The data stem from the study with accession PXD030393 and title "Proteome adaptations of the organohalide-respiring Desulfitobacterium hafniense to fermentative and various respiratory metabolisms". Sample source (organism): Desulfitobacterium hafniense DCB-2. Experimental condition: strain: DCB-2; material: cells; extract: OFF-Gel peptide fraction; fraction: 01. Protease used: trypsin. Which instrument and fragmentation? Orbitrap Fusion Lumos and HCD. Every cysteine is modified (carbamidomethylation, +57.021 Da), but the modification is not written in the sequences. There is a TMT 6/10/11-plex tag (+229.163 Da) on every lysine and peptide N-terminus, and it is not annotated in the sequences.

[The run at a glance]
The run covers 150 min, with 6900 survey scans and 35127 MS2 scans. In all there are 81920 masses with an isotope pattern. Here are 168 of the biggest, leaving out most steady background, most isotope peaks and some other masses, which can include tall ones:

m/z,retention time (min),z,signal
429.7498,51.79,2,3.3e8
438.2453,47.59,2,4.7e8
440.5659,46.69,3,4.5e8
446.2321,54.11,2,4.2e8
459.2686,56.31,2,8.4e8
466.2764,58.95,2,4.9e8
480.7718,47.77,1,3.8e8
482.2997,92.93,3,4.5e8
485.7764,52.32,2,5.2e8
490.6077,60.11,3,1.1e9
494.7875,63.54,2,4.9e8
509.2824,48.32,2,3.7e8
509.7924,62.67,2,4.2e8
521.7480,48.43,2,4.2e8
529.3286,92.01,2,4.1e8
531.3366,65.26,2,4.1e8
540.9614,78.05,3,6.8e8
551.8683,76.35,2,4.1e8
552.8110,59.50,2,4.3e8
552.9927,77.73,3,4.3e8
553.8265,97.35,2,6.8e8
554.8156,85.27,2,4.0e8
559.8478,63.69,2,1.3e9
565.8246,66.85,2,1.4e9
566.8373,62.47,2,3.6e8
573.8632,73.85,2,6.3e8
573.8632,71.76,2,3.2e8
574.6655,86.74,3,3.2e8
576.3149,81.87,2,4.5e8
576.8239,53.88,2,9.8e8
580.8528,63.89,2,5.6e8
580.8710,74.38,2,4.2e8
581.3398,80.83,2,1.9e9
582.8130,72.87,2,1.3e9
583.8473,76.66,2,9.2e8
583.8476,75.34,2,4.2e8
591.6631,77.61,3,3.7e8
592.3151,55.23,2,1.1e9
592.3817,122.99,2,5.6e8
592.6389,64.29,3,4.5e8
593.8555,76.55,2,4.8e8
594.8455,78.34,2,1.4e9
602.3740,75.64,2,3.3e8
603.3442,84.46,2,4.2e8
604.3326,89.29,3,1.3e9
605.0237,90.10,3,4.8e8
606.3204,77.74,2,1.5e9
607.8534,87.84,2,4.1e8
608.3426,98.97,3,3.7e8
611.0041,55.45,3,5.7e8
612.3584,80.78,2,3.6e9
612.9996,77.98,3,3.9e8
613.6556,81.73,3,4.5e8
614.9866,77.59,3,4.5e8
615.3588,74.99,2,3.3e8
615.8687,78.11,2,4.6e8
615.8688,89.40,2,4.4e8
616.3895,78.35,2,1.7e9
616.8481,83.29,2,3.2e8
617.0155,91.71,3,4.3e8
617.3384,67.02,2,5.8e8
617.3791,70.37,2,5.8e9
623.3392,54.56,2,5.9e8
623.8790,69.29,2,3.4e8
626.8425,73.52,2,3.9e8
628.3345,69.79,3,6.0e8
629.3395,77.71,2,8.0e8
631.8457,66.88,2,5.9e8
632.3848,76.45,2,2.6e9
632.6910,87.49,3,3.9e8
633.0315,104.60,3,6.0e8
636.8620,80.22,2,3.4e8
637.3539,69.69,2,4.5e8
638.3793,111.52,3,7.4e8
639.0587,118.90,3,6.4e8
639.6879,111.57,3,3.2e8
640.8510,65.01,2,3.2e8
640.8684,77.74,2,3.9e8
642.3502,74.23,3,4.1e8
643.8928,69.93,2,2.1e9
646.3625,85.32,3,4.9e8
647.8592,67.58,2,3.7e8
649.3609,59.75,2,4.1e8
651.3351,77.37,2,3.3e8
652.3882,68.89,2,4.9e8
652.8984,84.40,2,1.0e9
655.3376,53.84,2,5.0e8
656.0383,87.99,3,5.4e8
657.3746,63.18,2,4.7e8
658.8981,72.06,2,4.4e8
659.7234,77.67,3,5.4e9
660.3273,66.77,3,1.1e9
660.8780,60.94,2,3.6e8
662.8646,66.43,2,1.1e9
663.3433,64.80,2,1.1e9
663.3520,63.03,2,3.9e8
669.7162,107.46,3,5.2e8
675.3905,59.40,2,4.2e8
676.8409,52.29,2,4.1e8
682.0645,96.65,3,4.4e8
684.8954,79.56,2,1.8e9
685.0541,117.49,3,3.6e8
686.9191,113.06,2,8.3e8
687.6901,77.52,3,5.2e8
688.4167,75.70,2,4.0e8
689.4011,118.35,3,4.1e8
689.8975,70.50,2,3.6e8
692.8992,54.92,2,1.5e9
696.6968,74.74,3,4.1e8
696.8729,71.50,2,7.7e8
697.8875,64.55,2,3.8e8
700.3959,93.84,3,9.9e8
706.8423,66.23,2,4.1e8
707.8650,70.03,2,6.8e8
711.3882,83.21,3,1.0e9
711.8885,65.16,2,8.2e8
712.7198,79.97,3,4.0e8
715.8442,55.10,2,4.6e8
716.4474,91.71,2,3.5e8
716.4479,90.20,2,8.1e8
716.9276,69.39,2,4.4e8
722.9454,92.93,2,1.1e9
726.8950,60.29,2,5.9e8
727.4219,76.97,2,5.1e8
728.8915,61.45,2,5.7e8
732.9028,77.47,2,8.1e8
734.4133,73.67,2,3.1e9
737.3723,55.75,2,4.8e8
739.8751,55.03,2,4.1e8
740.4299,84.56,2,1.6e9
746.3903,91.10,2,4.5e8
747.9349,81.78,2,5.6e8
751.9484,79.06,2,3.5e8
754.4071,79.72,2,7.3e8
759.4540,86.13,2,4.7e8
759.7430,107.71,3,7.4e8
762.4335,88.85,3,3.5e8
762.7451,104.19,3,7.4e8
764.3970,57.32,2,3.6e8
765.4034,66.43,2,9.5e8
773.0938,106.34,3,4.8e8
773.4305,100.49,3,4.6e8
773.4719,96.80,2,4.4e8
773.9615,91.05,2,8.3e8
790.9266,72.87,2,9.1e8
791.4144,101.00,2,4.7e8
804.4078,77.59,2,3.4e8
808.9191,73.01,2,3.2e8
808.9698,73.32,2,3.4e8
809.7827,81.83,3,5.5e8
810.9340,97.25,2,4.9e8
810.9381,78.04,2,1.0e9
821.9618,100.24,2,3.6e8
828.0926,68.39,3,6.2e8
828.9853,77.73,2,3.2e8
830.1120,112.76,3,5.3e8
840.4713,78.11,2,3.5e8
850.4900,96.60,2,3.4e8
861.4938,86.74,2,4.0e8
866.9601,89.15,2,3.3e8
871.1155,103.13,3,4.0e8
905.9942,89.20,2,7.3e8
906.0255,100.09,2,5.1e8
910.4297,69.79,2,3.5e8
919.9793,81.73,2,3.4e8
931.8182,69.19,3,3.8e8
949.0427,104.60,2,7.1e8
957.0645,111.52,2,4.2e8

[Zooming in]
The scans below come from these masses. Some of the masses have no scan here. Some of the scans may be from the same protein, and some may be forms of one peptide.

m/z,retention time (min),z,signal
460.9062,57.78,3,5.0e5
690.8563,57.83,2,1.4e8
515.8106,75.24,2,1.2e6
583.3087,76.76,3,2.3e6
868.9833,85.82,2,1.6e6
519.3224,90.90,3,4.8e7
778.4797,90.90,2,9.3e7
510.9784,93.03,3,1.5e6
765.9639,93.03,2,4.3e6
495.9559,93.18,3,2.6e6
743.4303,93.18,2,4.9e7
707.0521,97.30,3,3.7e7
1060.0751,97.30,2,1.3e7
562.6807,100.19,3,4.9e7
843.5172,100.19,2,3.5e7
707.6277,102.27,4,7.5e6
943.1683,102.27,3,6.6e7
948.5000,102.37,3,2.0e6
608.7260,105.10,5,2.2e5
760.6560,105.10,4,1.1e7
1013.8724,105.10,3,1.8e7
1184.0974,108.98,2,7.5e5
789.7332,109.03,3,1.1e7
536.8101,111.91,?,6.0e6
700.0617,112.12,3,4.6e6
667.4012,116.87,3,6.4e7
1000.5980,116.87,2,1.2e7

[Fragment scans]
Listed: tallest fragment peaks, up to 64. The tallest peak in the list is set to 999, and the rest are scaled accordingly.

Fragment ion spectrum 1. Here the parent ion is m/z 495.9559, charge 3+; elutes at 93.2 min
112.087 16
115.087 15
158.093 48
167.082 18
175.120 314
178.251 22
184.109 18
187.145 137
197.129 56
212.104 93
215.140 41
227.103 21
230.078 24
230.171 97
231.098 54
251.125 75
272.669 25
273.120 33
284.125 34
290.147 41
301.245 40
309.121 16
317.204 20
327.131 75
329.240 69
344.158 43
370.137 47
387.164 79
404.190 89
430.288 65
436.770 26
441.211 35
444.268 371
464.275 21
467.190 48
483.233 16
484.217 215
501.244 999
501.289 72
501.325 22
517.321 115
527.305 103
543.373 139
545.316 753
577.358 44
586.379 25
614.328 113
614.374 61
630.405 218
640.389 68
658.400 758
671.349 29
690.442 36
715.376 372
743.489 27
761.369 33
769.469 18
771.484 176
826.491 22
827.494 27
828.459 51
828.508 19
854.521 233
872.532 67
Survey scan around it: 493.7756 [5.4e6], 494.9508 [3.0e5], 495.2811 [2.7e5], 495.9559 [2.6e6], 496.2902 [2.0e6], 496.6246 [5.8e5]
Sequence: VDTLITIPNDR
Probability correct: 99%
Protein: Cell division protein FtsZ (ftsZ, B8FT51)
Matched peaks:
  175.120 y1
  290.147 y2
  404.190 y3
  501.244 y4
  251.125 y4++
  614.328 y5
  715.376 y6
  828.459 y7
  329.240 b1
  444.268 b2
  545.316 b3
  658.400 b4
  771.484 b5
  872.532 b6
  158.093 y1-NH3
  273.120 y2-NH3
  387.164 y3-NH3
  483.233 y4-H2O
  484.217 y4-NH3
  527.305 b3-H2O
  640.389 b4-H2O
  854.521 b6-H2O
  301.245 a1
  517.321 a3
  630.405 a4
  743.489 a5
  184.109 int PN-CO
  187.145 int TL-CO
  197.129 int TL-H2O
  212.104 int PN
  215.140 int TL
  230.078 int ND
  327.131 int PND
  112.087 R-NH3 immonium
  230.171 tag ion

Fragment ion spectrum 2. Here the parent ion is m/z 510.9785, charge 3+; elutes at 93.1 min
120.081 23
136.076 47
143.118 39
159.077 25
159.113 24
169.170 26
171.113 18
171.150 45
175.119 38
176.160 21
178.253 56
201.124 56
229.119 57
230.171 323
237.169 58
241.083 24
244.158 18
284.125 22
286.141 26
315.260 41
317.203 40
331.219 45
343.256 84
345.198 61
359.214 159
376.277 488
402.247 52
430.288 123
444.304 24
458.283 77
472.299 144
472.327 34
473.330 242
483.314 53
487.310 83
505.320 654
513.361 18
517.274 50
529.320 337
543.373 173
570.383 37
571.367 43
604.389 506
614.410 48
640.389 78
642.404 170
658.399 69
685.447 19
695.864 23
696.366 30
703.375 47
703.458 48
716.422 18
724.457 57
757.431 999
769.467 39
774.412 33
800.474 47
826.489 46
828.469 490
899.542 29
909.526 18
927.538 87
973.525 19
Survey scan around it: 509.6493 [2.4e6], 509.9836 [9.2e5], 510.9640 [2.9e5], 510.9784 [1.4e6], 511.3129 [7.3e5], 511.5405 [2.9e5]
Sequence: ELGLDAVVEK
Probability correct: 99%
Protein: Redox-active disulfide protein 2 (Dhaf_1221, B8G163)
Matched peaks:
  376.277 y1
  505.320 y2
  604.389 y3
  703.458 y4
  359.214 b1
  472.299 b2
  529.320 b3
  642.404 b4
  757.431 b5
  828.469 b6
  927.538 b7
  487.310 y2-H2O
  244.158 y2-H2O++
  685.447 y4-H2O
  909.526 b7-H2O
  331.219 a1
  444.304 a2
  614.410 a4
  800.474 a6
  899.542 a7
  143.118 int LG-CO
  171.113 int LG
  201.124 int LD-CO
  229.119 int LD
  286.141 int GLD
  230.171 tag ion
Likely interfering peptide: SLLPEGM(+15.99)QEEVLPK (4+, m/z 511.79): b2 430.288, y2 473.330, b3 543.373, b5 769.467, b6 826.489, b7 973.525

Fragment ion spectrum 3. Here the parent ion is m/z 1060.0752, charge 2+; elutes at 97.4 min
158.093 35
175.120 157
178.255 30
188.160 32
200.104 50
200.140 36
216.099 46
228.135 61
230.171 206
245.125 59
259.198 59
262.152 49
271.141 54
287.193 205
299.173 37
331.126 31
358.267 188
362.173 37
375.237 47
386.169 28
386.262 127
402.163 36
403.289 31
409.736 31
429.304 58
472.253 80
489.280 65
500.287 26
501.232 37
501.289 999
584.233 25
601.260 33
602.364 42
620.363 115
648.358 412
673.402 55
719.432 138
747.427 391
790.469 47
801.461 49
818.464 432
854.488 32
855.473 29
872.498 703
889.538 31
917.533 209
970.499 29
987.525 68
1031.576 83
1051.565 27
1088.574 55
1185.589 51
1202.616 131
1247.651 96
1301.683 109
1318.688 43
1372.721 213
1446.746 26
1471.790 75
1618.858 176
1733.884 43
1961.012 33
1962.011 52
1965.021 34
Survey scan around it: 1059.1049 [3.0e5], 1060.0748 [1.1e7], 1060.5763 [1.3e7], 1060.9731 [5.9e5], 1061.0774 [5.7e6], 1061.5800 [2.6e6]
Sequence: GVDFVAVNTDAQAINLSR
Probability correct: 99%
Protein: Cell division protein FtsZ (ftsZ, B8FT51)
Matched peaks:
  175.120 y1
  262.152 y2
  375.237 y3
  489.280 y4
  602.364 y5
  673.402 y6
  801.461 y7
  872.498 y8
  987.525 y9
  1088.574 y10
  1202.616 y11
  1301.683 y12
  1372.721 y13
  1471.790 y14
  1618.858 y15
  1733.884 y16
  287.193 b1
  386.262 b2
  501.289 b3
  648.358 b4
  747.427 b5
  818.464 b6
  917.533 b7
  1031.576 b8
  1247.651 b10
  1318.688 b11
  1446.746 b12
  158.093 y1-NH3
  245.125 y2-NH3
  472.253 y4-NH3
  854.488 y8-H2O
  855.473 y8-NH3
  970.499 y9-NH3
  1185.589 y11-NH3
  259.198 a1
  358.267 a2
  620.363 a4
  719.432 a5
  790.469 a6
  889.538 a7
  1051.565 prec-NH3++
  200.104 int AQ
  200.140 int IN-CO
  216.099 int NT
  228.135 int IN
  271.141 int AQA
  299.173 int AIN
  331.126 int NTD
  362.173 int VDF
  386.169 int DAQA
  402.163 int NTDA
  230.171 tag ion

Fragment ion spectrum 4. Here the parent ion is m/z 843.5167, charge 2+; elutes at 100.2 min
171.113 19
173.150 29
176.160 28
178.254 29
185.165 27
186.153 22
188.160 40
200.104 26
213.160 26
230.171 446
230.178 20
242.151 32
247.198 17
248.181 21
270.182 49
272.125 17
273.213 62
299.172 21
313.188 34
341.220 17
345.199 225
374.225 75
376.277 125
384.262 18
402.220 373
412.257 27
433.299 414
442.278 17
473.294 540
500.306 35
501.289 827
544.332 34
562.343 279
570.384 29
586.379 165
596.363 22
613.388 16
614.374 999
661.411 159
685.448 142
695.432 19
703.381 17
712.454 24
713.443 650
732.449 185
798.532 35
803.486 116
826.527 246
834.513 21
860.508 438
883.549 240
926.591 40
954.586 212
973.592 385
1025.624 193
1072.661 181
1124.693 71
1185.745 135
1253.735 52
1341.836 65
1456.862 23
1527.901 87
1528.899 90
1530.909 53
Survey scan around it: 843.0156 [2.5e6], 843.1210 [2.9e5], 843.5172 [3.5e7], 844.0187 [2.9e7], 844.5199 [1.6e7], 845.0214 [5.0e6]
Sequence: DGVLVLGAAVEGK
Probability correct: 99%
Protein: Alanine--tRNA ligase (alaS, Q24UT2)
Matched peaks:
  376.277 y1
  433.299 y2
  562.343 y3
  661.411 y4
  732.449 y5
  803.486 y6
  860.508 y7
  973.592 y8
  1072.661 y9
  1185.745 y10
  1341.836 y12
  345.199 b1
  402.220 b2
  501.289 b3
  614.374 b4
  713.443 b5
  826.527 b6
  883.549 b7
  954.586 b8
  1025.624 b9
  1124.693 b10
  1253.735 b11
  544.332 y3-H2O
  596.363 b4-H2O
  695.432 b5-H2O
  374.225 a2
  473.294 a3
  586.379 a4
  685.448 a5
  798.532 a6
  926.591 a8
  834.513 prec-H2O++
  171.113 int LG
  185.165 int VL-CO
  200.104 int GAA
  213.160 int VL
  242.151 int LGA
  270.182 int GVL
  299.172 int GAAV
  313.188 int LGAA
  341.220 int VLGA
  230.171 tag ion

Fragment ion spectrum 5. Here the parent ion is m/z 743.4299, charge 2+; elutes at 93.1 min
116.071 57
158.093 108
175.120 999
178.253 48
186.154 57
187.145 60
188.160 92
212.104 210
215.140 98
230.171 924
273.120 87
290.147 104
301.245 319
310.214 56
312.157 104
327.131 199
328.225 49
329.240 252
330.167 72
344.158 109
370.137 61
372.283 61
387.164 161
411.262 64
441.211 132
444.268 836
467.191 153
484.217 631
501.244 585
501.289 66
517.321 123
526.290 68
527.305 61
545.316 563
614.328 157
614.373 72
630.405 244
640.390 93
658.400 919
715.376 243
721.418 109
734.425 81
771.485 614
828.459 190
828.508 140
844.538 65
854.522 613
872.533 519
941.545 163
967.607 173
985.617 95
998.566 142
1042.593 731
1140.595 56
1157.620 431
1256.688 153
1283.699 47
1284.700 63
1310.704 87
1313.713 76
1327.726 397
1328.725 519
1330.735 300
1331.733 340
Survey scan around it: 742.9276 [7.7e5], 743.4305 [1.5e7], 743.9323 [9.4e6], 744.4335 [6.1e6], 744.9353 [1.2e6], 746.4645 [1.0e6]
The same neutral mass as scan 1, at another charge and at about the same time. Shared peaks include that scan's b5, b6, y1, y2, y4, y5, y6 and y7.
Sequence: VDTLITIPNDR
Probability correct: 99%
Protein: Cell division protein FtsZ (ftsZ, B8FT51)
Matched peaks:
  175.120 y1
  290.147 y2
  501.244 y4
  614.328 y5
  715.376 y6
  828.459 y7
  941.545 y8
  1042.593 y9
  1157.620 y10
  329.240 b1
  444.268 b2
  545.316 b3
  658.400 b4
  771.485 b5
  872.533 b6
  985.617 b7
  158.093 y1-NH3
  273.120 y2-NH3
  387.164 y3-NH3
  484.217 y4-NH3
  1140.595 y10-NH3
  527.305 b3-H2O
  640.390 b4-H2O
  854.522 b6-H2O
  967.607 b7-H2O
  301.245 a1
  517.321 a3
  630.405 a4
  844.538 a6
  734.425 prec-H2O++
  187.145 int TL-CO
  212.104 int PN
  215.140 int TL
  310.214 int TLI-H2O
  312.157 int DTL-H2O
  327.131 int PND
  328.225 int TLI
  330.167 int DTL
  230.171 tag ion

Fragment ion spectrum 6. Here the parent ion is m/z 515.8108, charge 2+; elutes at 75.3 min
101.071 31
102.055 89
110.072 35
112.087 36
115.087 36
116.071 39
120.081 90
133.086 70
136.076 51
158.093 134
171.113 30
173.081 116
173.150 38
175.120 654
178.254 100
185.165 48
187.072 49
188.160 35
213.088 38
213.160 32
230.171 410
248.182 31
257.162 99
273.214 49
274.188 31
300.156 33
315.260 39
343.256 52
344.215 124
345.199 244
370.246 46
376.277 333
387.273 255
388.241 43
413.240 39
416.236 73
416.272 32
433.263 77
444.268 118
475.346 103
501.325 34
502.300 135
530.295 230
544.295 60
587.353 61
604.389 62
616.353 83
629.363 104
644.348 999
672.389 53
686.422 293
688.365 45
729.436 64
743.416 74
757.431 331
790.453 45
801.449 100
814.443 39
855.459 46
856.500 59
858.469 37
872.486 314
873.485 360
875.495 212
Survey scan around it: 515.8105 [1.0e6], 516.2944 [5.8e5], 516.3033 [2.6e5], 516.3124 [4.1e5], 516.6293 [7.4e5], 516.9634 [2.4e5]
Sequence: IADDVLR
Probability correct: 95%
Protein: Cell division protein FtsZ (ftsZ, B8FT51)
Matched peaks:
  175.120 y1
  387.273 y3
  502.300 y4
  688.365 y6
  343.256 b1
  644.348 b4
  743.416 b5
  856.500 b6
  158.093 y1-NH3
  370.246 y3-NH3
  315.260 a1
  501.325 a3
  616.353 a4
  112.087 R-NH3 immonium
  230.171 tag ion

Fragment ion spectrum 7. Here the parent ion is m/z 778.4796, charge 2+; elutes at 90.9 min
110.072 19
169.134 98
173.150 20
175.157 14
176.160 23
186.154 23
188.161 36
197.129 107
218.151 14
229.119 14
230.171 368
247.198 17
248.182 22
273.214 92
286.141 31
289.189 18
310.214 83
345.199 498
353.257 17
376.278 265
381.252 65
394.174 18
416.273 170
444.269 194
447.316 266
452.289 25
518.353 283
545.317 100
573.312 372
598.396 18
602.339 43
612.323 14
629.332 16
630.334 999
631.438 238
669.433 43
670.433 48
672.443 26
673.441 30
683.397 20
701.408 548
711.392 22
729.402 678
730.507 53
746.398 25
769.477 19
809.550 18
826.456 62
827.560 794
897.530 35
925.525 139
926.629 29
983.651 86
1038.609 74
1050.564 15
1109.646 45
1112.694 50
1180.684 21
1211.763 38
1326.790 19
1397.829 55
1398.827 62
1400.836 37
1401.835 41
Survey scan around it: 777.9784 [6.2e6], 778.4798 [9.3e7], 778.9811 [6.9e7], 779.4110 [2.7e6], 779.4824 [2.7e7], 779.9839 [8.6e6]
Sequence: DVEGVPVLAAK
Probability correct: 99%
Protein: Alanine--tRNA ligase (alaS, Q24UT2)
Matched peaks:
  376.278 y1
  447.316 y2
  518.353 y3
  631.438 y4
  730.507 y5
  827.560 y6
  926.629 y7
  983.651 y8
  1112.694 y9
  1211.763 y10
  345.199 b1
  444.269 b2
  573.312 b3
  630.334 b4
  729.402 b5
  826.456 b6
  925.525 b7
  1038.609 b8
  1109.646 b9
  1180.684 b10
  612.323 b4-H2O
  711.392 b5-H2O
  416.273 a2
  545.317 a3
  602.339 a4
  701.408 a5
  897.530 a7
  769.477 prec-H2O++
  169.134 int VP-CO
  197.129 int VP
  229.119 int VE
  286.141 int VEG
  310.214 int PVL
  381.252 int PVLA
  452.289 int PVLAA
  230.171 tag ion

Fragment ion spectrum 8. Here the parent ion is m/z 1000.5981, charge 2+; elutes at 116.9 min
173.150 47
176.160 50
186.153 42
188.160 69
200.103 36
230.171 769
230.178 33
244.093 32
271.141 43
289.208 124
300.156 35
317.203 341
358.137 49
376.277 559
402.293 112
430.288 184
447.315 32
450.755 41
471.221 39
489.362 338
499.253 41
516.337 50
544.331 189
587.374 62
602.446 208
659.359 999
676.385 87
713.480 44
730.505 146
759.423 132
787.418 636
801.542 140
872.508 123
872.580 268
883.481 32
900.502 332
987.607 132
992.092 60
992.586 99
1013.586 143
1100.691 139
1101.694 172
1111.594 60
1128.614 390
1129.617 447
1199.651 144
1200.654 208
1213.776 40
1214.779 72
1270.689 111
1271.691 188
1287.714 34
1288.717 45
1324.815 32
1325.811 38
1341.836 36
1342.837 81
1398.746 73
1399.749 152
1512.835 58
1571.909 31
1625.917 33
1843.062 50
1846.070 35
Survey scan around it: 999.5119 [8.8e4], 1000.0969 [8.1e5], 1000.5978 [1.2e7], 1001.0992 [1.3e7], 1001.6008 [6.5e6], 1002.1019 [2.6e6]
Sequence: SLNDQILDAAQLLK
Probability correct: 99%
Protein: Alanine--tRNA ligase (alaS, Q24UT2)
Matched peaks:
  376.277 y1
  489.362 y2
  602.446 y3
  730.505 y4
  801.542 y5
  872.580 y6
  987.607 y7
  1100.691 y8
  1213.776 y9
  1341.836 y10
  317.203 b1
  430.288 b2
  544.331 b3
  659.359 b4
  787.418 b5
  900.502 b6
  1013.586 b7
  1128.614 b8
  1199.651 b9
  1270.689 b10
  1398.746 b11
  713.480 y4-NH3
  1324.815 y10-NH3
  883.481 b6-NH3
  1111.594 b8-NH3
  289.208 a1
  402.293 a2
  516.337 a3
  759.423 a5
  872.508 a6
  992.092 prec-NH3++
  200.103 int AQ
  244.093 int DQ
  271.141 int AAQ
  300.156 int LDA
  358.137 int NDQ
  471.221 int LNDQ
  230.171 tag ion
  992.586 prec-NH3++ isotope
  1101.694 y8 isotope
  1129.617 b8 isotope
  1200.654 b9 isotope
  1325.811 y10-NH3 isotope

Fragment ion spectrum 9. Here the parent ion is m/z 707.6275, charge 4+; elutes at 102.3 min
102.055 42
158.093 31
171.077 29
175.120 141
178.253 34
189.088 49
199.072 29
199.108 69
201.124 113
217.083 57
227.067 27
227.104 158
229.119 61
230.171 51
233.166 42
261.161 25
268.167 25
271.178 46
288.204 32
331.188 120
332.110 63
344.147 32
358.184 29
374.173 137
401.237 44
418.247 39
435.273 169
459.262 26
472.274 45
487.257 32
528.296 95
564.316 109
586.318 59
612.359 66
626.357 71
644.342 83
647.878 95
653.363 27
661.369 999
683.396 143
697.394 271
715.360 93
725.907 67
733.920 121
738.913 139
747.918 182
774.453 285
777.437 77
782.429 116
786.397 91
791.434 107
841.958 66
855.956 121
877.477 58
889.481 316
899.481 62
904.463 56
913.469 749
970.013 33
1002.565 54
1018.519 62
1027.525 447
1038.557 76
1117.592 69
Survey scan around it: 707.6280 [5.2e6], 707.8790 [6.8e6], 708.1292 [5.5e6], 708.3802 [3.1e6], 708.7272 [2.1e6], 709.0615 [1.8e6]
Sequence: GNANEAIRPVAATSEDLDIPEFLR
Probability correct: 99%
Protein: Cell division protein FtsZ (ftsZ, B8FT51)
Matched peaks:
  175.120 y1
  288.204 y2
  435.273 y3
  564.316 y4
  661.369 y5
  331.188 y5++
  774.453 y6
  889.481 y7
  1002.565 y8
  1117.592 y9
  401.237 b2
  472.274 b3
  586.318 b4
  715.360 b5
  786.397 b6
  899.481 b7
  528.296 b8++
  626.357 b10++
  697.394 b12++
  747.918 b13++
  791.434 b14++
  855.956 b15++
  913.469 b16++
  970.013 b17++
  1027.525 b18++
  158.093 y1-NH3
  271.178 y2-NH3
  418.247 y3-NH3
  644.342 y5-NH3
  1038.557 b8-NH3
  653.363 b11-NH3++
  738.913 b13-H2O++
  782.429 b14-H2O++
  904.463 b16-H2O++
  1018.519 b18-H2O++
  171.077 int TS-H2O
  189.088 int TS
  199.072 int SE-H2O
  199.108 int PE-CO
  201.124 int DL-CO
  217.083 int SE
  227.104 int PE
  229.119 int DL
  233.166 int FL-CO
  261.161 int FL
  268.167 int PVA
  332.110 int SED
  344.147 int DLD
  374.173 int PEF
  487.257 int IPEF
  102.055 E immonium
  230.171 tag ion

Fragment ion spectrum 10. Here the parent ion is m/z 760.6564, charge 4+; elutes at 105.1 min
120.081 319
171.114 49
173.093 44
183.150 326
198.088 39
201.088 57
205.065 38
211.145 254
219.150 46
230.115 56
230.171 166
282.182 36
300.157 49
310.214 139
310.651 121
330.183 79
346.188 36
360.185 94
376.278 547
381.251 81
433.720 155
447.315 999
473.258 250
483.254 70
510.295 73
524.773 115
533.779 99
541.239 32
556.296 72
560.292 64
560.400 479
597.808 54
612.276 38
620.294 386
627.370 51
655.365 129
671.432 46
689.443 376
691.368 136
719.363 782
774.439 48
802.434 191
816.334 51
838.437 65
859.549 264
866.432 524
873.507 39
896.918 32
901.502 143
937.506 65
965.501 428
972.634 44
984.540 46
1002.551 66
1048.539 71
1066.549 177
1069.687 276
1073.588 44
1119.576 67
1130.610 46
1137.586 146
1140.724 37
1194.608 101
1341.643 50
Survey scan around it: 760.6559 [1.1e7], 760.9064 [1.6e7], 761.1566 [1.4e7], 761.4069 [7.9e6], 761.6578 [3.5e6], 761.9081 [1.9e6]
Sequence: GADM(+15.99)VFVTAGM(+15.99)GGGTGTGAAPIVAEIAK
Probability correct: 99%
Protein: Cell division protein FtsZ (ftsZ, B8FT51)
Matched peaks:
  376.278 y1
  447.315 y2
  560.400 y3
  689.443 y4
  859.549 y6
  972.634 y7
  1069.687 y8
  1140.724 y9
  473.258 b3
  620.294 b4
  719.363 b5
  866.432 b6
  965.501 b7
  1066.549 b8
  1137.586 b9
  1194.608 b10
  1341.643 b11
  671.432 y4-H2O
  556.296 b4-CH4SO
  655.365 b5-CH4SO
  802.434 b6-CH4SO
  901.502 b7-CH4SO
  1002.551 b8-CH4SO
  1048.539 b8-H2O
  1073.588 b9-CH4SO
  1119.576 b9-H2O
  1130.610 b10-CH4SO
  691.368 a5
  838.437 a6
  937.506 a7
  171.114 int VA
  173.093 int TA
  183.150 int PI-CO
  201.088 int AE
  205.065 int GM(+15.99)
  211.145 int PI
  230.115 int TAG
  282.182 int API
  300.157 int VAE
  310.214 int PIV
  381.251 int APIV
  510.295 int PIVAE
  120.081 F immonium
  230.171 tag ion

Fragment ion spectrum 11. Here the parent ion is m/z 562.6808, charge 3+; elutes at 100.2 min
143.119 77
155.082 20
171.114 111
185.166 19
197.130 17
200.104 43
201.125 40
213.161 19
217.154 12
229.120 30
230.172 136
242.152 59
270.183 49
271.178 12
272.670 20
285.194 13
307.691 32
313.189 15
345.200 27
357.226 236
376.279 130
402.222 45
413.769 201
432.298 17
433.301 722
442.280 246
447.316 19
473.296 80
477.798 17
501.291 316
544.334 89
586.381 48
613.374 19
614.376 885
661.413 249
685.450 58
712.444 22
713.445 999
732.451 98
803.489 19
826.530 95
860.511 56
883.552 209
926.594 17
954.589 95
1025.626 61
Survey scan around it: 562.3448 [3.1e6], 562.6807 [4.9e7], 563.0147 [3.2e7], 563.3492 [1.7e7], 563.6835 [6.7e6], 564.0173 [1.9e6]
Same neutral mass as scan 4, in a different charge state and at about the same time. Recurring here: that scan's b8, b9, y1, y2, y4, y5, y6 and y7.
Sequence: DGVLVLGAAVEGK
Probability correct: 99%
Protein: Alanine--tRNA ligase (alaS, Q24UT2)
Matched peaks:
  376.279 y1
  433.301 y2
  217.154 y2++
  661.413 y4
  732.451 y5
  803.489 y6
  860.511 y7
  345.200 b1
  402.222 b2
  501.291 b3
  614.376 b4
  713.445 b5
  826.530 b6
  883.552 b7
  954.589 b8
  1025.626 b9
  544.334 y3-H2O
  272.670 y3-H2O++
  473.296 a3
  586.381 a4
  685.450 a5
  926.594 a8
  143.119 int LG-CO
  171.114 int LG
  185.166 int VL-CO
  200.104 int GAA
  201.125 int VE-CO
  213.161 int VL
  229.120 int VE
  242.152 int LGA
  270.183 int GVL
  313.189 int LGAA
  230.172 tag ion

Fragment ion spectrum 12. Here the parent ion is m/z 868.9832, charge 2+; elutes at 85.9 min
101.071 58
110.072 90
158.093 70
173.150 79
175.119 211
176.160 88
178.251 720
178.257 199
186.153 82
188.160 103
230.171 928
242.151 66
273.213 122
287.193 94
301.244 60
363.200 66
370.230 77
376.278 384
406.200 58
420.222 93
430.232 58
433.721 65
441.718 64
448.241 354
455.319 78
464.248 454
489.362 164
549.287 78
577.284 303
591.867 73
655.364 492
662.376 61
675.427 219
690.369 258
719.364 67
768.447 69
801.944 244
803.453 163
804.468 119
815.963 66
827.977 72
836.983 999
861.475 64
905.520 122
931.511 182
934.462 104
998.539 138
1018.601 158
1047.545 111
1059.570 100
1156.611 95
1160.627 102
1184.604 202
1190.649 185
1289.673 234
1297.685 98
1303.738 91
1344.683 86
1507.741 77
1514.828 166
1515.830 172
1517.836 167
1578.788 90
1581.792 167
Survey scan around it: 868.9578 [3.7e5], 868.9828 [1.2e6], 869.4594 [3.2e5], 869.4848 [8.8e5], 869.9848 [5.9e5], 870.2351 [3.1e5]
Sequence: GM(+15.99)LGDLTEGEIK
Probability correct: 90%
Protein: Arsenite methyltransferase (Dhaf_1201, B8G144)
Matched peaks:
  376.278 y1
  489.362 y2
  675.427 y4
  804.468 y5
  905.520 y6
  1018.601 y7
  1190.649 y9
  1303.738 y10
  287.193 b1
  719.364 b5
  370.230 b2-CH4SO
  655.364 b5-CH4SO
  768.447 b6-CH4SO
  998.539 b8-CH4SO
  1184.604 b10-CH4SO
  1297.685 b11-CH4SO
  836.983 prec-CH4SO++
  230.171 tag ion

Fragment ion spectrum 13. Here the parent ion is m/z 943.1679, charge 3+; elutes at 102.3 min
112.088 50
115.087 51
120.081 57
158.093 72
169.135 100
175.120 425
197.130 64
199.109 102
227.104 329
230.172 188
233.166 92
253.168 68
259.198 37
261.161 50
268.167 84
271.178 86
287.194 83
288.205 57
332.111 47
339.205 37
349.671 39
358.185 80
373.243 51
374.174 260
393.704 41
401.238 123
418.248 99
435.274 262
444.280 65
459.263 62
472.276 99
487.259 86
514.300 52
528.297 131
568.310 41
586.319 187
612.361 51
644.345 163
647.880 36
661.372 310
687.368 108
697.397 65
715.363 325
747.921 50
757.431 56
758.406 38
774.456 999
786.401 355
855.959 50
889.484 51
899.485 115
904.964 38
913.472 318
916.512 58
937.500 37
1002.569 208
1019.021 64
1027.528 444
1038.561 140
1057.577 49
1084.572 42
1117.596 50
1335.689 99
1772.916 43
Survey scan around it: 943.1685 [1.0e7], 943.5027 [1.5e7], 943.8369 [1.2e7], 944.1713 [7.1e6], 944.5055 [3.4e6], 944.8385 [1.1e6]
Same neutral mass as scan 9, at another charge and at about the same time. Recurring here: scan 9's y1, y2, y3, y5, y6, y7, y8 and y9.
Sequence: GNANEAIRPVAATSEDLDIPEFLR
Probability correct: 99%
Protein: Cell division protein FtsZ (ftsZ, B8FT51)
Matched peaks:
  175.120 y1
  288.205 y2
  435.274 y3
  661.372 y5
  774.456 y6
  889.484 y7
  1002.569 y8
  1117.596 y9
  1772.916 y16
  287.194 b1
  401.238 b2
  472.276 b3
  586.319 b4
  715.363 b5
  786.401 b6
  899.485 b7
  528.297 b8++
  697.397 b12++
  747.921 b13++
  855.959 b15++
  913.472 b16++
  1027.528 b18++
  158.093 y1-NH3
  271.178 y2-NH3
  418.248 y3-NH3
  644.345 y5-NH3
  757.431 y6-NH3
  568.310 b4-H2O
  1038.561 b8-NH3
  904.964 b16-NH3++
  1019.021 b18-NH3++
  259.198 a1
  373.243 a2
  444.280 a3
  687.368 a5
  758.406 a6
  937.500 prec-NH3+++
  169.135 int PV-CO
  197.130 int PV
  199.109 int PE-CO
  227.104 int PE
  233.166 int FL-CO
  261.161 int FL
  268.167 int PVA
  332.111 int SED
  339.205 int PVAA
  374.174 int PEF
  487.259 int IPEF
  112.088 R-NH3 immonium
  120.081 F immonium
  230.172 tag ion

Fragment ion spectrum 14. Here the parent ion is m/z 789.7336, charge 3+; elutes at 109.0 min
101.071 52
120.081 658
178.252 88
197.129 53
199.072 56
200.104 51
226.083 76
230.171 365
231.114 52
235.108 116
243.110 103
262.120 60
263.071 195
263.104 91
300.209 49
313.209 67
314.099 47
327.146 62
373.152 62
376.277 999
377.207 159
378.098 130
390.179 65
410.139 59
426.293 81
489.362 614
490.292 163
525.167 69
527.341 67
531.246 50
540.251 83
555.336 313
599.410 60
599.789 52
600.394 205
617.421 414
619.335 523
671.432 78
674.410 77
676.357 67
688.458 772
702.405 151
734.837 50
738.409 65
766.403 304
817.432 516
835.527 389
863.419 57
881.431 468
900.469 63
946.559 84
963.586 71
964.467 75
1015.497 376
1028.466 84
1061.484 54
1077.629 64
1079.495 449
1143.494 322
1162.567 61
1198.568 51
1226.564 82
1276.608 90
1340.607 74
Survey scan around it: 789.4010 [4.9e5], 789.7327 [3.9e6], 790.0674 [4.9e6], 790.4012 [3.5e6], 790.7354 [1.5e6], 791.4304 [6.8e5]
Sequence: M(+15.99)LEFDM(+15.99)DFNQFAQIK
Probability correct: 99%
Protein: Cell division protein FtsZ (ftsZ, B8FT51)
Matched peaks:
  376.277 y1
  489.362 y2
  617.421 y3
  688.458 y4
  835.527 y5
  963.586 y6
  1077.629 y7
  377.207 b1
  490.292 b2
  619.335 b3
  766.403 b4
  881.431 b5
  1028.466 b6
  1143.494 b7
  599.410 y3-H2O
  600.394 y3-NH3
  671.432 y4-NH3
  946.559 y6-NH3
  426.293 b2-CH4SO
  555.336 b3-CH4SO
  702.405 b4-CH4SO
  817.432 b5-CH4SO
  863.419 b5-H2O
  964.467 b6-CH4SO
  1079.495 b7-CH4SO
  1226.564 b8-CH4SO
  1340.607 b9-CH4SO
  738.409 a4
  200.104 int AQ
  235.108 int FD-CO
  243.110 int NQ
  262.120 int FN
  263.071 int DM(+15.99)
  263.104 int FD
  378.098 int DM(+15.99)D
  390.179 int FNQ
  410.139 int FDM(+15.99)
  525.167 int FDM(+15.99)D
  101.071 Q immonium
  120.081 F immonium
  230.171 tag ion

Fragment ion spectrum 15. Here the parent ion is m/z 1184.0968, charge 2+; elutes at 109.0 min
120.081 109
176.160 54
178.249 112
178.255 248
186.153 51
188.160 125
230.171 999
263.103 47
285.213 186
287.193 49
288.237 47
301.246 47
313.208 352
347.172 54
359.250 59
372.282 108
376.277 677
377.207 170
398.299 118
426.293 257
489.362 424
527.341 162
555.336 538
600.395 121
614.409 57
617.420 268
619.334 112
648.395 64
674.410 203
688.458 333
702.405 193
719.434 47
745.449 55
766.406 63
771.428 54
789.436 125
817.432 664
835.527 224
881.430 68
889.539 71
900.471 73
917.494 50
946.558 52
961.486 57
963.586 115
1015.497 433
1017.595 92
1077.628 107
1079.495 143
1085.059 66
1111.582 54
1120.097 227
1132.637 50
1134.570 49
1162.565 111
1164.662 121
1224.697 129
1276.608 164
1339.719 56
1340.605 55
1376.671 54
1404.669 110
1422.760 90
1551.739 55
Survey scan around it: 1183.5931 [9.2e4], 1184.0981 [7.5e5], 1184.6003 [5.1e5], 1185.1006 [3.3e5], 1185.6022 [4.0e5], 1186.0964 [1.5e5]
Same neutral mass as scan 14, at another charge and at about the same time. Shared peaks include scan 14's b5, y1, y2, y3, y4, y5, y6 and y7.
Sequence: M(+15.99)LEFDM(+15.99)DFNQFAQIK
Probability correct: 99%
Protein: Cell division protein FtsZ (ftsZ, B8FT51)
Matched peaks:
  376.277 y1
  489.362 y2
  617.420 y3
  688.458 y4
  835.527 y5
  963.586 y6
  1077.628 y7
  1224.697 y8
  1339.719 y9
  377.207 b1
  619.334 b3
  766.406 b4
  881.430 b5
  359.250 y1-NH3
  600.395 y3-NH3
  946.558 y6-NH3
  1422.760 y10-CH4SO
  426.293 b2-CH4SO
  555.336 b3-CH4SO
  702.405 b4-CH4SO
  817.432 b5-CH4SO
  1079.495 b7-CH4SO
  1340.605 b9-CH4SO
  347.172 int QFA
  120.081 F immonium
  230.171 tag ion

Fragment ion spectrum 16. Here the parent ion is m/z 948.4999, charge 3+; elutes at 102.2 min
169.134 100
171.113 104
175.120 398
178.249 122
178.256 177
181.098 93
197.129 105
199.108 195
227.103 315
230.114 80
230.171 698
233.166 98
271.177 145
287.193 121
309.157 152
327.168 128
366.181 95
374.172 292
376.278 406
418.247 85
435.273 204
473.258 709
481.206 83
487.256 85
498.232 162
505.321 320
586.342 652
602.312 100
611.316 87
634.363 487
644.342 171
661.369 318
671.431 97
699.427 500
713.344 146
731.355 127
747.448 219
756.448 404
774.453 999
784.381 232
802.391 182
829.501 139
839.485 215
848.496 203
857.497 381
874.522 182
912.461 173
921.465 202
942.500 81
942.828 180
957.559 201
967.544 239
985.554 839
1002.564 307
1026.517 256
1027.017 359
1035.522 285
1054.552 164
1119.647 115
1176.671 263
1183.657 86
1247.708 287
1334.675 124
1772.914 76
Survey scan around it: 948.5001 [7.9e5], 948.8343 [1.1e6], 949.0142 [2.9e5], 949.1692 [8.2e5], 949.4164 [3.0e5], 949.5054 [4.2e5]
Sequence: unidentified

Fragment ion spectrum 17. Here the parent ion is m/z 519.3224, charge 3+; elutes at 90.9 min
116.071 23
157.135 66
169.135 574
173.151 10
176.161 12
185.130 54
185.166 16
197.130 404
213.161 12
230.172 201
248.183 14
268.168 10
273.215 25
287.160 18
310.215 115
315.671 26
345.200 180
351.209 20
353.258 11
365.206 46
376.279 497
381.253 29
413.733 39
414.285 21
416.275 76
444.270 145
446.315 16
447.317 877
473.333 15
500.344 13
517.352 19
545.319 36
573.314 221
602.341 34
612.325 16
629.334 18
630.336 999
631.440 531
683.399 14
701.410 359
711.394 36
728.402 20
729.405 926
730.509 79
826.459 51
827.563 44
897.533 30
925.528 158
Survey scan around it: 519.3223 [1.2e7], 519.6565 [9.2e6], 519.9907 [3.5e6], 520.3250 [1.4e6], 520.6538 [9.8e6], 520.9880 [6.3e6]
Same neutral mass as scan 7, in a different charge state and at about the same time. Recurring here: scan 7's b5, b6, b7, y1, y2, y4, y5 and y6.
Sequence: DVEGVPVLAAK
Probability correct: 99%
Protein: Alanine--tRNA ligase (alaS, Q24UT2)
Matched peaks:
  376.279 y1
  447.317 y2
  631.440 y4
  730.509 y5
  827.563 y6
  414.285 y6++
  345.200 b1
  444.270 b2
  573.314 b3
  630.336 b4
  729.405 b5
  826.459 b6
  925.528 b7
  500.344 y3-H2O
  612.325 b4-H2O
  711.394 b5-H2O
  416.275 a2
  545.319 a3
  602.341 a4
  701.410 a5
  897.533 a7
  157.135 int LA-CO
  169.135 int VP-CO
  185.130 int LA
  185.166 int VL-CO
  197.130 int VP
  213.161 int VL
  310.215 int PVL
  381.253 int PVLA
  230.172 tag ion

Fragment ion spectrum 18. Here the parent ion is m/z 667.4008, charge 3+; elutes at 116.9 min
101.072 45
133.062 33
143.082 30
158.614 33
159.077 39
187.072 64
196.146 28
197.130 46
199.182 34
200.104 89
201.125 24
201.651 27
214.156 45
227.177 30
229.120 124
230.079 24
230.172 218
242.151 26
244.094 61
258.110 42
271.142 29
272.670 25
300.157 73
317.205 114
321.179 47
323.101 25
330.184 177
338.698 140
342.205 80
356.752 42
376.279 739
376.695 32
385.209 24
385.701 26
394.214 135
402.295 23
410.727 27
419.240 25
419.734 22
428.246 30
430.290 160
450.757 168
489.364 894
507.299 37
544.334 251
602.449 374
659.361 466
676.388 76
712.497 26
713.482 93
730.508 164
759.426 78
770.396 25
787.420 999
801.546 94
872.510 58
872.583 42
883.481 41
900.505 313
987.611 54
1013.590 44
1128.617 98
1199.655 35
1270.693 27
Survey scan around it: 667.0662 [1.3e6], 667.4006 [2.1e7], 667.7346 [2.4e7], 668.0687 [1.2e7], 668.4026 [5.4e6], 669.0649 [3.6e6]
Same neutral mass as scan 8, in a different charge state and at about the same time. The peaks in common include scan 8's b10, y1, y2, y3, y4, y5, y6 and y7.
Sequence: SLNDQILDAAQLLK
Probability correct: 99%
Protein: Alanine--tRNA ligase (alaS, Q24UT2)
Matched peaks:
  376.279 y1
  489.364 y2
  602.449 y3
  730.508 y4
  801.546 y5
  872.583 y6
  987.611 y7
  317.205 b1
  430.290 b2
  544.334 b3
  659.361 b4
  787.420 b5
  900.505 b6
  1013.590 b7
  1128.617 b8
  1199.655 b9
  1270.693 b10
  712.497 y4-H2O
  713.482 y4-NH3
  770.396 b5-NH3
  883.481 b6-NH3
  402.295 a2
  759.426 a5
  872.510 a6
  143.082 int AA
  159.077 int DA-CO
  187.072 int DA
  199.182 int IL-CO
  200.104 int AQ
  201.125 int LD-CO
  214.156 int QI-CO
  227.177 int IL
  229.120 int LD
  230.079 int ND
  242.151 int QI
  244.094 int DQ
  258.110 int DAA
  271.142 int AAQ
  300.157 int LDA
  342.205 int ILD
  101.072 Q immonium
  230.172 tag ion

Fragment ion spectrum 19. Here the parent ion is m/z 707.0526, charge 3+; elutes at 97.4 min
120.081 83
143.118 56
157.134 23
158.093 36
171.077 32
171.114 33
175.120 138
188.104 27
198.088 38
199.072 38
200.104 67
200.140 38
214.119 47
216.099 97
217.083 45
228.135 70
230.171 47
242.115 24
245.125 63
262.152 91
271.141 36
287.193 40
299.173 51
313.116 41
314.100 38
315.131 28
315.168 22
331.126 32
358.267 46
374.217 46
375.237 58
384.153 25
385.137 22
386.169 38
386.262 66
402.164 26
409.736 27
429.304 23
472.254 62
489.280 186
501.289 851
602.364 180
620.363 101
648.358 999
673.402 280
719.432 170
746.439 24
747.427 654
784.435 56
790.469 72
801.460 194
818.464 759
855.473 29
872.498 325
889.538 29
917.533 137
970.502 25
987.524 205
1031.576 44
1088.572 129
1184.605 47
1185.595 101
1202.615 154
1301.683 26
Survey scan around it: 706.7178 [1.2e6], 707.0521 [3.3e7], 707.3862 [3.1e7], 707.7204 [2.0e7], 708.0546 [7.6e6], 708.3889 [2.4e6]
Same neutral mass as scan 3, in a different charge state and at about the same time. Recurring here: scan 3's y5, y6, y7, y8, y9, y10, y11 and y12.
Sequence: GVDFVAVNTDAQAINLSR
Probability correct: 99%
Protein: Cell division protein FtsZ (ftsZ, B8FT51)
Matched peaks:
  175.120 y1
  262.152 y2
  375.237 y3
  489.280 y4
  602.364 y5
  673.402 y6
  801.460 y7
  872.498 y8
  987.524 y9
  1088.572 y10
  1202.615 y11
  1301.683 y12
  287.193 b1
  386.262 b2
  501.289 b3
  648.358 b4
  747.427 b5
  818.464 b6
  917.533 b7
  1031.576 b8
  158.093 y1-NH3
  245.125 y2-NH3
  472.254 y4-NH3
  784.435 y7-NH3
  855.473 y8-NH3
  970.502 y9-NH3
  1184.605 y11-H2O
  1185.595 y11-NH3
  358.267 a2
  620.363 a4
  719.432 a5
  790.469 a6
  889.538 a7
  143.118 int VA-CO
  171.114 int VA
  188.104 int NT-CO
  198.088 int NT-H2O
  199.072 int TD-H2O
  200.104 int AQ
  200.140 int IN-CO
  214.119 int VN
  216.099 int NT
  217.083 int TD
  228.135 int IN
  271.141 int AQA
  299.173 int AIN
  313.116 int NTD-H2O
  315.131 int DAQ
  315.168 int VNT
  331.126 int NTD
  386.169 int DAQA
  402.164 int NTDA
  120.081 F immonium
  230.171 tag ion

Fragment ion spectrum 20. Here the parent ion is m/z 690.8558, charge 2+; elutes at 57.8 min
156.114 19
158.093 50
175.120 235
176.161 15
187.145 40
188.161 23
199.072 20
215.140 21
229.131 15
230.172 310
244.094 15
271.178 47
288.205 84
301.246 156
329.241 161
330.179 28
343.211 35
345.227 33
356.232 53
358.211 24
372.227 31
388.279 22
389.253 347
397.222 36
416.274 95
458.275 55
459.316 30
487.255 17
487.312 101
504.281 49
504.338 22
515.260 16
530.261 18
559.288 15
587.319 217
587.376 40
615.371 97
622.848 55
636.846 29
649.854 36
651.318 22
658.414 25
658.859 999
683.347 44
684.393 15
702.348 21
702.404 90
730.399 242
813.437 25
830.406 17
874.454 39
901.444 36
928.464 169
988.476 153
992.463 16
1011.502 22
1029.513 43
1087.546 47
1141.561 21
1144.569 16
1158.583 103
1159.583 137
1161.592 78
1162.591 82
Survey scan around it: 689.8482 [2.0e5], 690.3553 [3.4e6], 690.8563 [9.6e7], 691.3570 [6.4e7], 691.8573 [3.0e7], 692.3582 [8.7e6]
Sequence: VSAQDM(+15.99)DTLR
Probability correct: 99%
Protein: Alanine--tRNA ligase (alaS, Q24UT2)
Matched peaks:
  175.120 y1
  288.205 y2
  389.253 y3
  504.281 y4
  651.318 y5
  329.241 b1
  416.274 b2
  487.312 b3
  615.371 b4
  730.399 b5
  992.463 b7
  158.093 y1-NH3
  271.178 y2-NH3
  372.227 y3-NH3
  487.255 y4-NH3
  587.319 y5-CH4SO
  702.348 y6-CH4SO
  830.406 y7-CH4SO
  901.444 y8-CH4SO
  988.476 y9-CH4SO
  813.437 b6-CH4SO
  928.464 b7-CH4SO
  1029.513 b8-CH4SO
  301.246 a1
  388.279 a2
  459.316 a3
  587.376 a4
  702.404 a5
  658.859 prec-CH4SO++
  230.172 tag ion

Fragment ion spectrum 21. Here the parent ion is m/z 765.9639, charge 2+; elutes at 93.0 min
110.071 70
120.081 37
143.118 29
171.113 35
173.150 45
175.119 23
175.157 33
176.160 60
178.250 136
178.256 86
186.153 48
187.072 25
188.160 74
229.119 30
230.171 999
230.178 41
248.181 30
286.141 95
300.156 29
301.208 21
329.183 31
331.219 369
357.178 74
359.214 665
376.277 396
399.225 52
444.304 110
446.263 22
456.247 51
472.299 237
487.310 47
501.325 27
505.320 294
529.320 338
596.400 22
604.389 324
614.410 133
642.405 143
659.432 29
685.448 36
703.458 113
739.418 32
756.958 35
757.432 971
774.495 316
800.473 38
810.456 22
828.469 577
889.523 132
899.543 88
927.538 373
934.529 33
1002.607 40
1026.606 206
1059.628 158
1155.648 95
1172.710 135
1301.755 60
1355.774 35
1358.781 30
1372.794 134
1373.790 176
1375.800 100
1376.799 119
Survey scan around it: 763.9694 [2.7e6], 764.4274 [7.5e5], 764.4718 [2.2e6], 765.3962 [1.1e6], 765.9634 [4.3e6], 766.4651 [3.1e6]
The same neutral mass as scan 2, at another charge and at about the same time. The peaks in common include that scan's b4, b5, b6, b7, y1, y2, y3 and y4.
Sequence: ELGLDAVVEK
Probability correct: 99%
Protein: Redox-active disulfide protein 2 (Dhaf_1221, B8G163)
Matched peaks:
  376.277 y1
  505.320 y2
  604.389 y3
  703.458 y4
  774.495 y5
  889.523 y6
  1002.607 y7
  1059.628 y8
  1172.710 y9
  359.214 b1
  472.299 b2
  529.320 b3
  642.405 b4
  757.432 b5
  828.469 b6
  927.538 b7
  1026.606 b8
  1155.648 b9
  487.310 y2-H2O
  685.448 y4-H2O
  739.418 b5-H2O
  810.456 b6-H2O
  331.219 a1
  444.304 a2
  501.325 a3
  614.410 a4
  800.473 a6
  899.543 a7
  756.958 prec-H2O++
  143.118 int LG-CO
  171.113 int LG
  187.072 int DA
  229.119 int LD
  286.141 int GLD
  300.156 int LDA
  357.178 int GLDA
  399.225 int LGLD
  230.171 tag ion

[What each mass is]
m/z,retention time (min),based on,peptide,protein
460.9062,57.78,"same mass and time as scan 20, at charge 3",VSAQDM(+15.99)DTLR,alaS
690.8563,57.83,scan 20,VSAQDM(+15.99)DTLR,alaS
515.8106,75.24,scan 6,IADDVLR,ftsZ
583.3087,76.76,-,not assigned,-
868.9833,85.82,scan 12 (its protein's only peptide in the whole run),GM(+15.99)LGDLTEGEIK,Arsenite methyltransferase (B8G144) (rests on one peptide)
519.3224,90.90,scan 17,DVEGVPVLAAK,alaS
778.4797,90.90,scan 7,DVEGVPVLAAK,alaS
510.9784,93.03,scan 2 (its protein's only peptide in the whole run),ELGLDAVVEK,Redox-active disulfide protein 2 (B8G163) (rests on one peptide)
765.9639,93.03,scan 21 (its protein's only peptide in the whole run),ELGLDAVVEK,Redox-active disulfide protein 2 (B8G163) (rests on one peptide)
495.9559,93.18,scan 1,VDTLITIPNDR,ftsZ
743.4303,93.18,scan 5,VDTLITIPNDR,ftsZ
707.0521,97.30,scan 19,GVDFVAVNTDAQAINLSR,ftsZ
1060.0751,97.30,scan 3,GVDFVAVNTDAQAINLSR,ftsZ
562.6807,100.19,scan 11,DGVLVLGAAVEGK,alaS
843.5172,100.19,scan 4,DGVLVLGAAVEGK,alaS
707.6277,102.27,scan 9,GNANEAIRPVAATSEDLDIPEFLR,ftsZ
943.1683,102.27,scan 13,GNANEAIRPVAATSEDLDIPEFLR,ftsZ
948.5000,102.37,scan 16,not assigned,-
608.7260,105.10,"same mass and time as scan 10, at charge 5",GADM(+15.99)VFVTAGM(+15.99)GGGTGTGAAPIVAEIAK,ftsZ
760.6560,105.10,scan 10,GADM(+15.99)VFVTAGM(+15.99)GGGTGTGAAPIVAEIAK,ftsZ
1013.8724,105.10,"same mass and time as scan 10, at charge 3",GADM(+15.99)VFVTAGM(+15.99)GGGTGTGAAPIVAEIAK,ftsZ
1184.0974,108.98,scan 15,M(+15.99)LEFDM(+15.99)DFNQFAQIK,ftsZ
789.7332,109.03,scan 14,M(+15.99)LEFDM(+15.99)DFNQFAQIK,ftsZ
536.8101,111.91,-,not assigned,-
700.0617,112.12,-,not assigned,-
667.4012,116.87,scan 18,SLNDQILDAAQLLK,alaS
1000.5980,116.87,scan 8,SLNDQILDAAQLLK,alaS

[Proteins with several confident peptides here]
- Scans 1, 3, 5, 6, 9, 10, 13, 14, 15 and 19: 6 peptides of Cell division protein FtsZ (ftsZ, B8FT51). These scans cover residues 1-15, 37-54, 95-122, 158-168, 185-191 and 327-350 of its 353 residues.
- Scans 4, 7, 8, 11, 17, 18 and 20: 4 peptides of Alanine--tRNA ligase (alaS, Q24UT2). These scans cover residues 708-721, 766-786 and 798-810 of its 875 residues.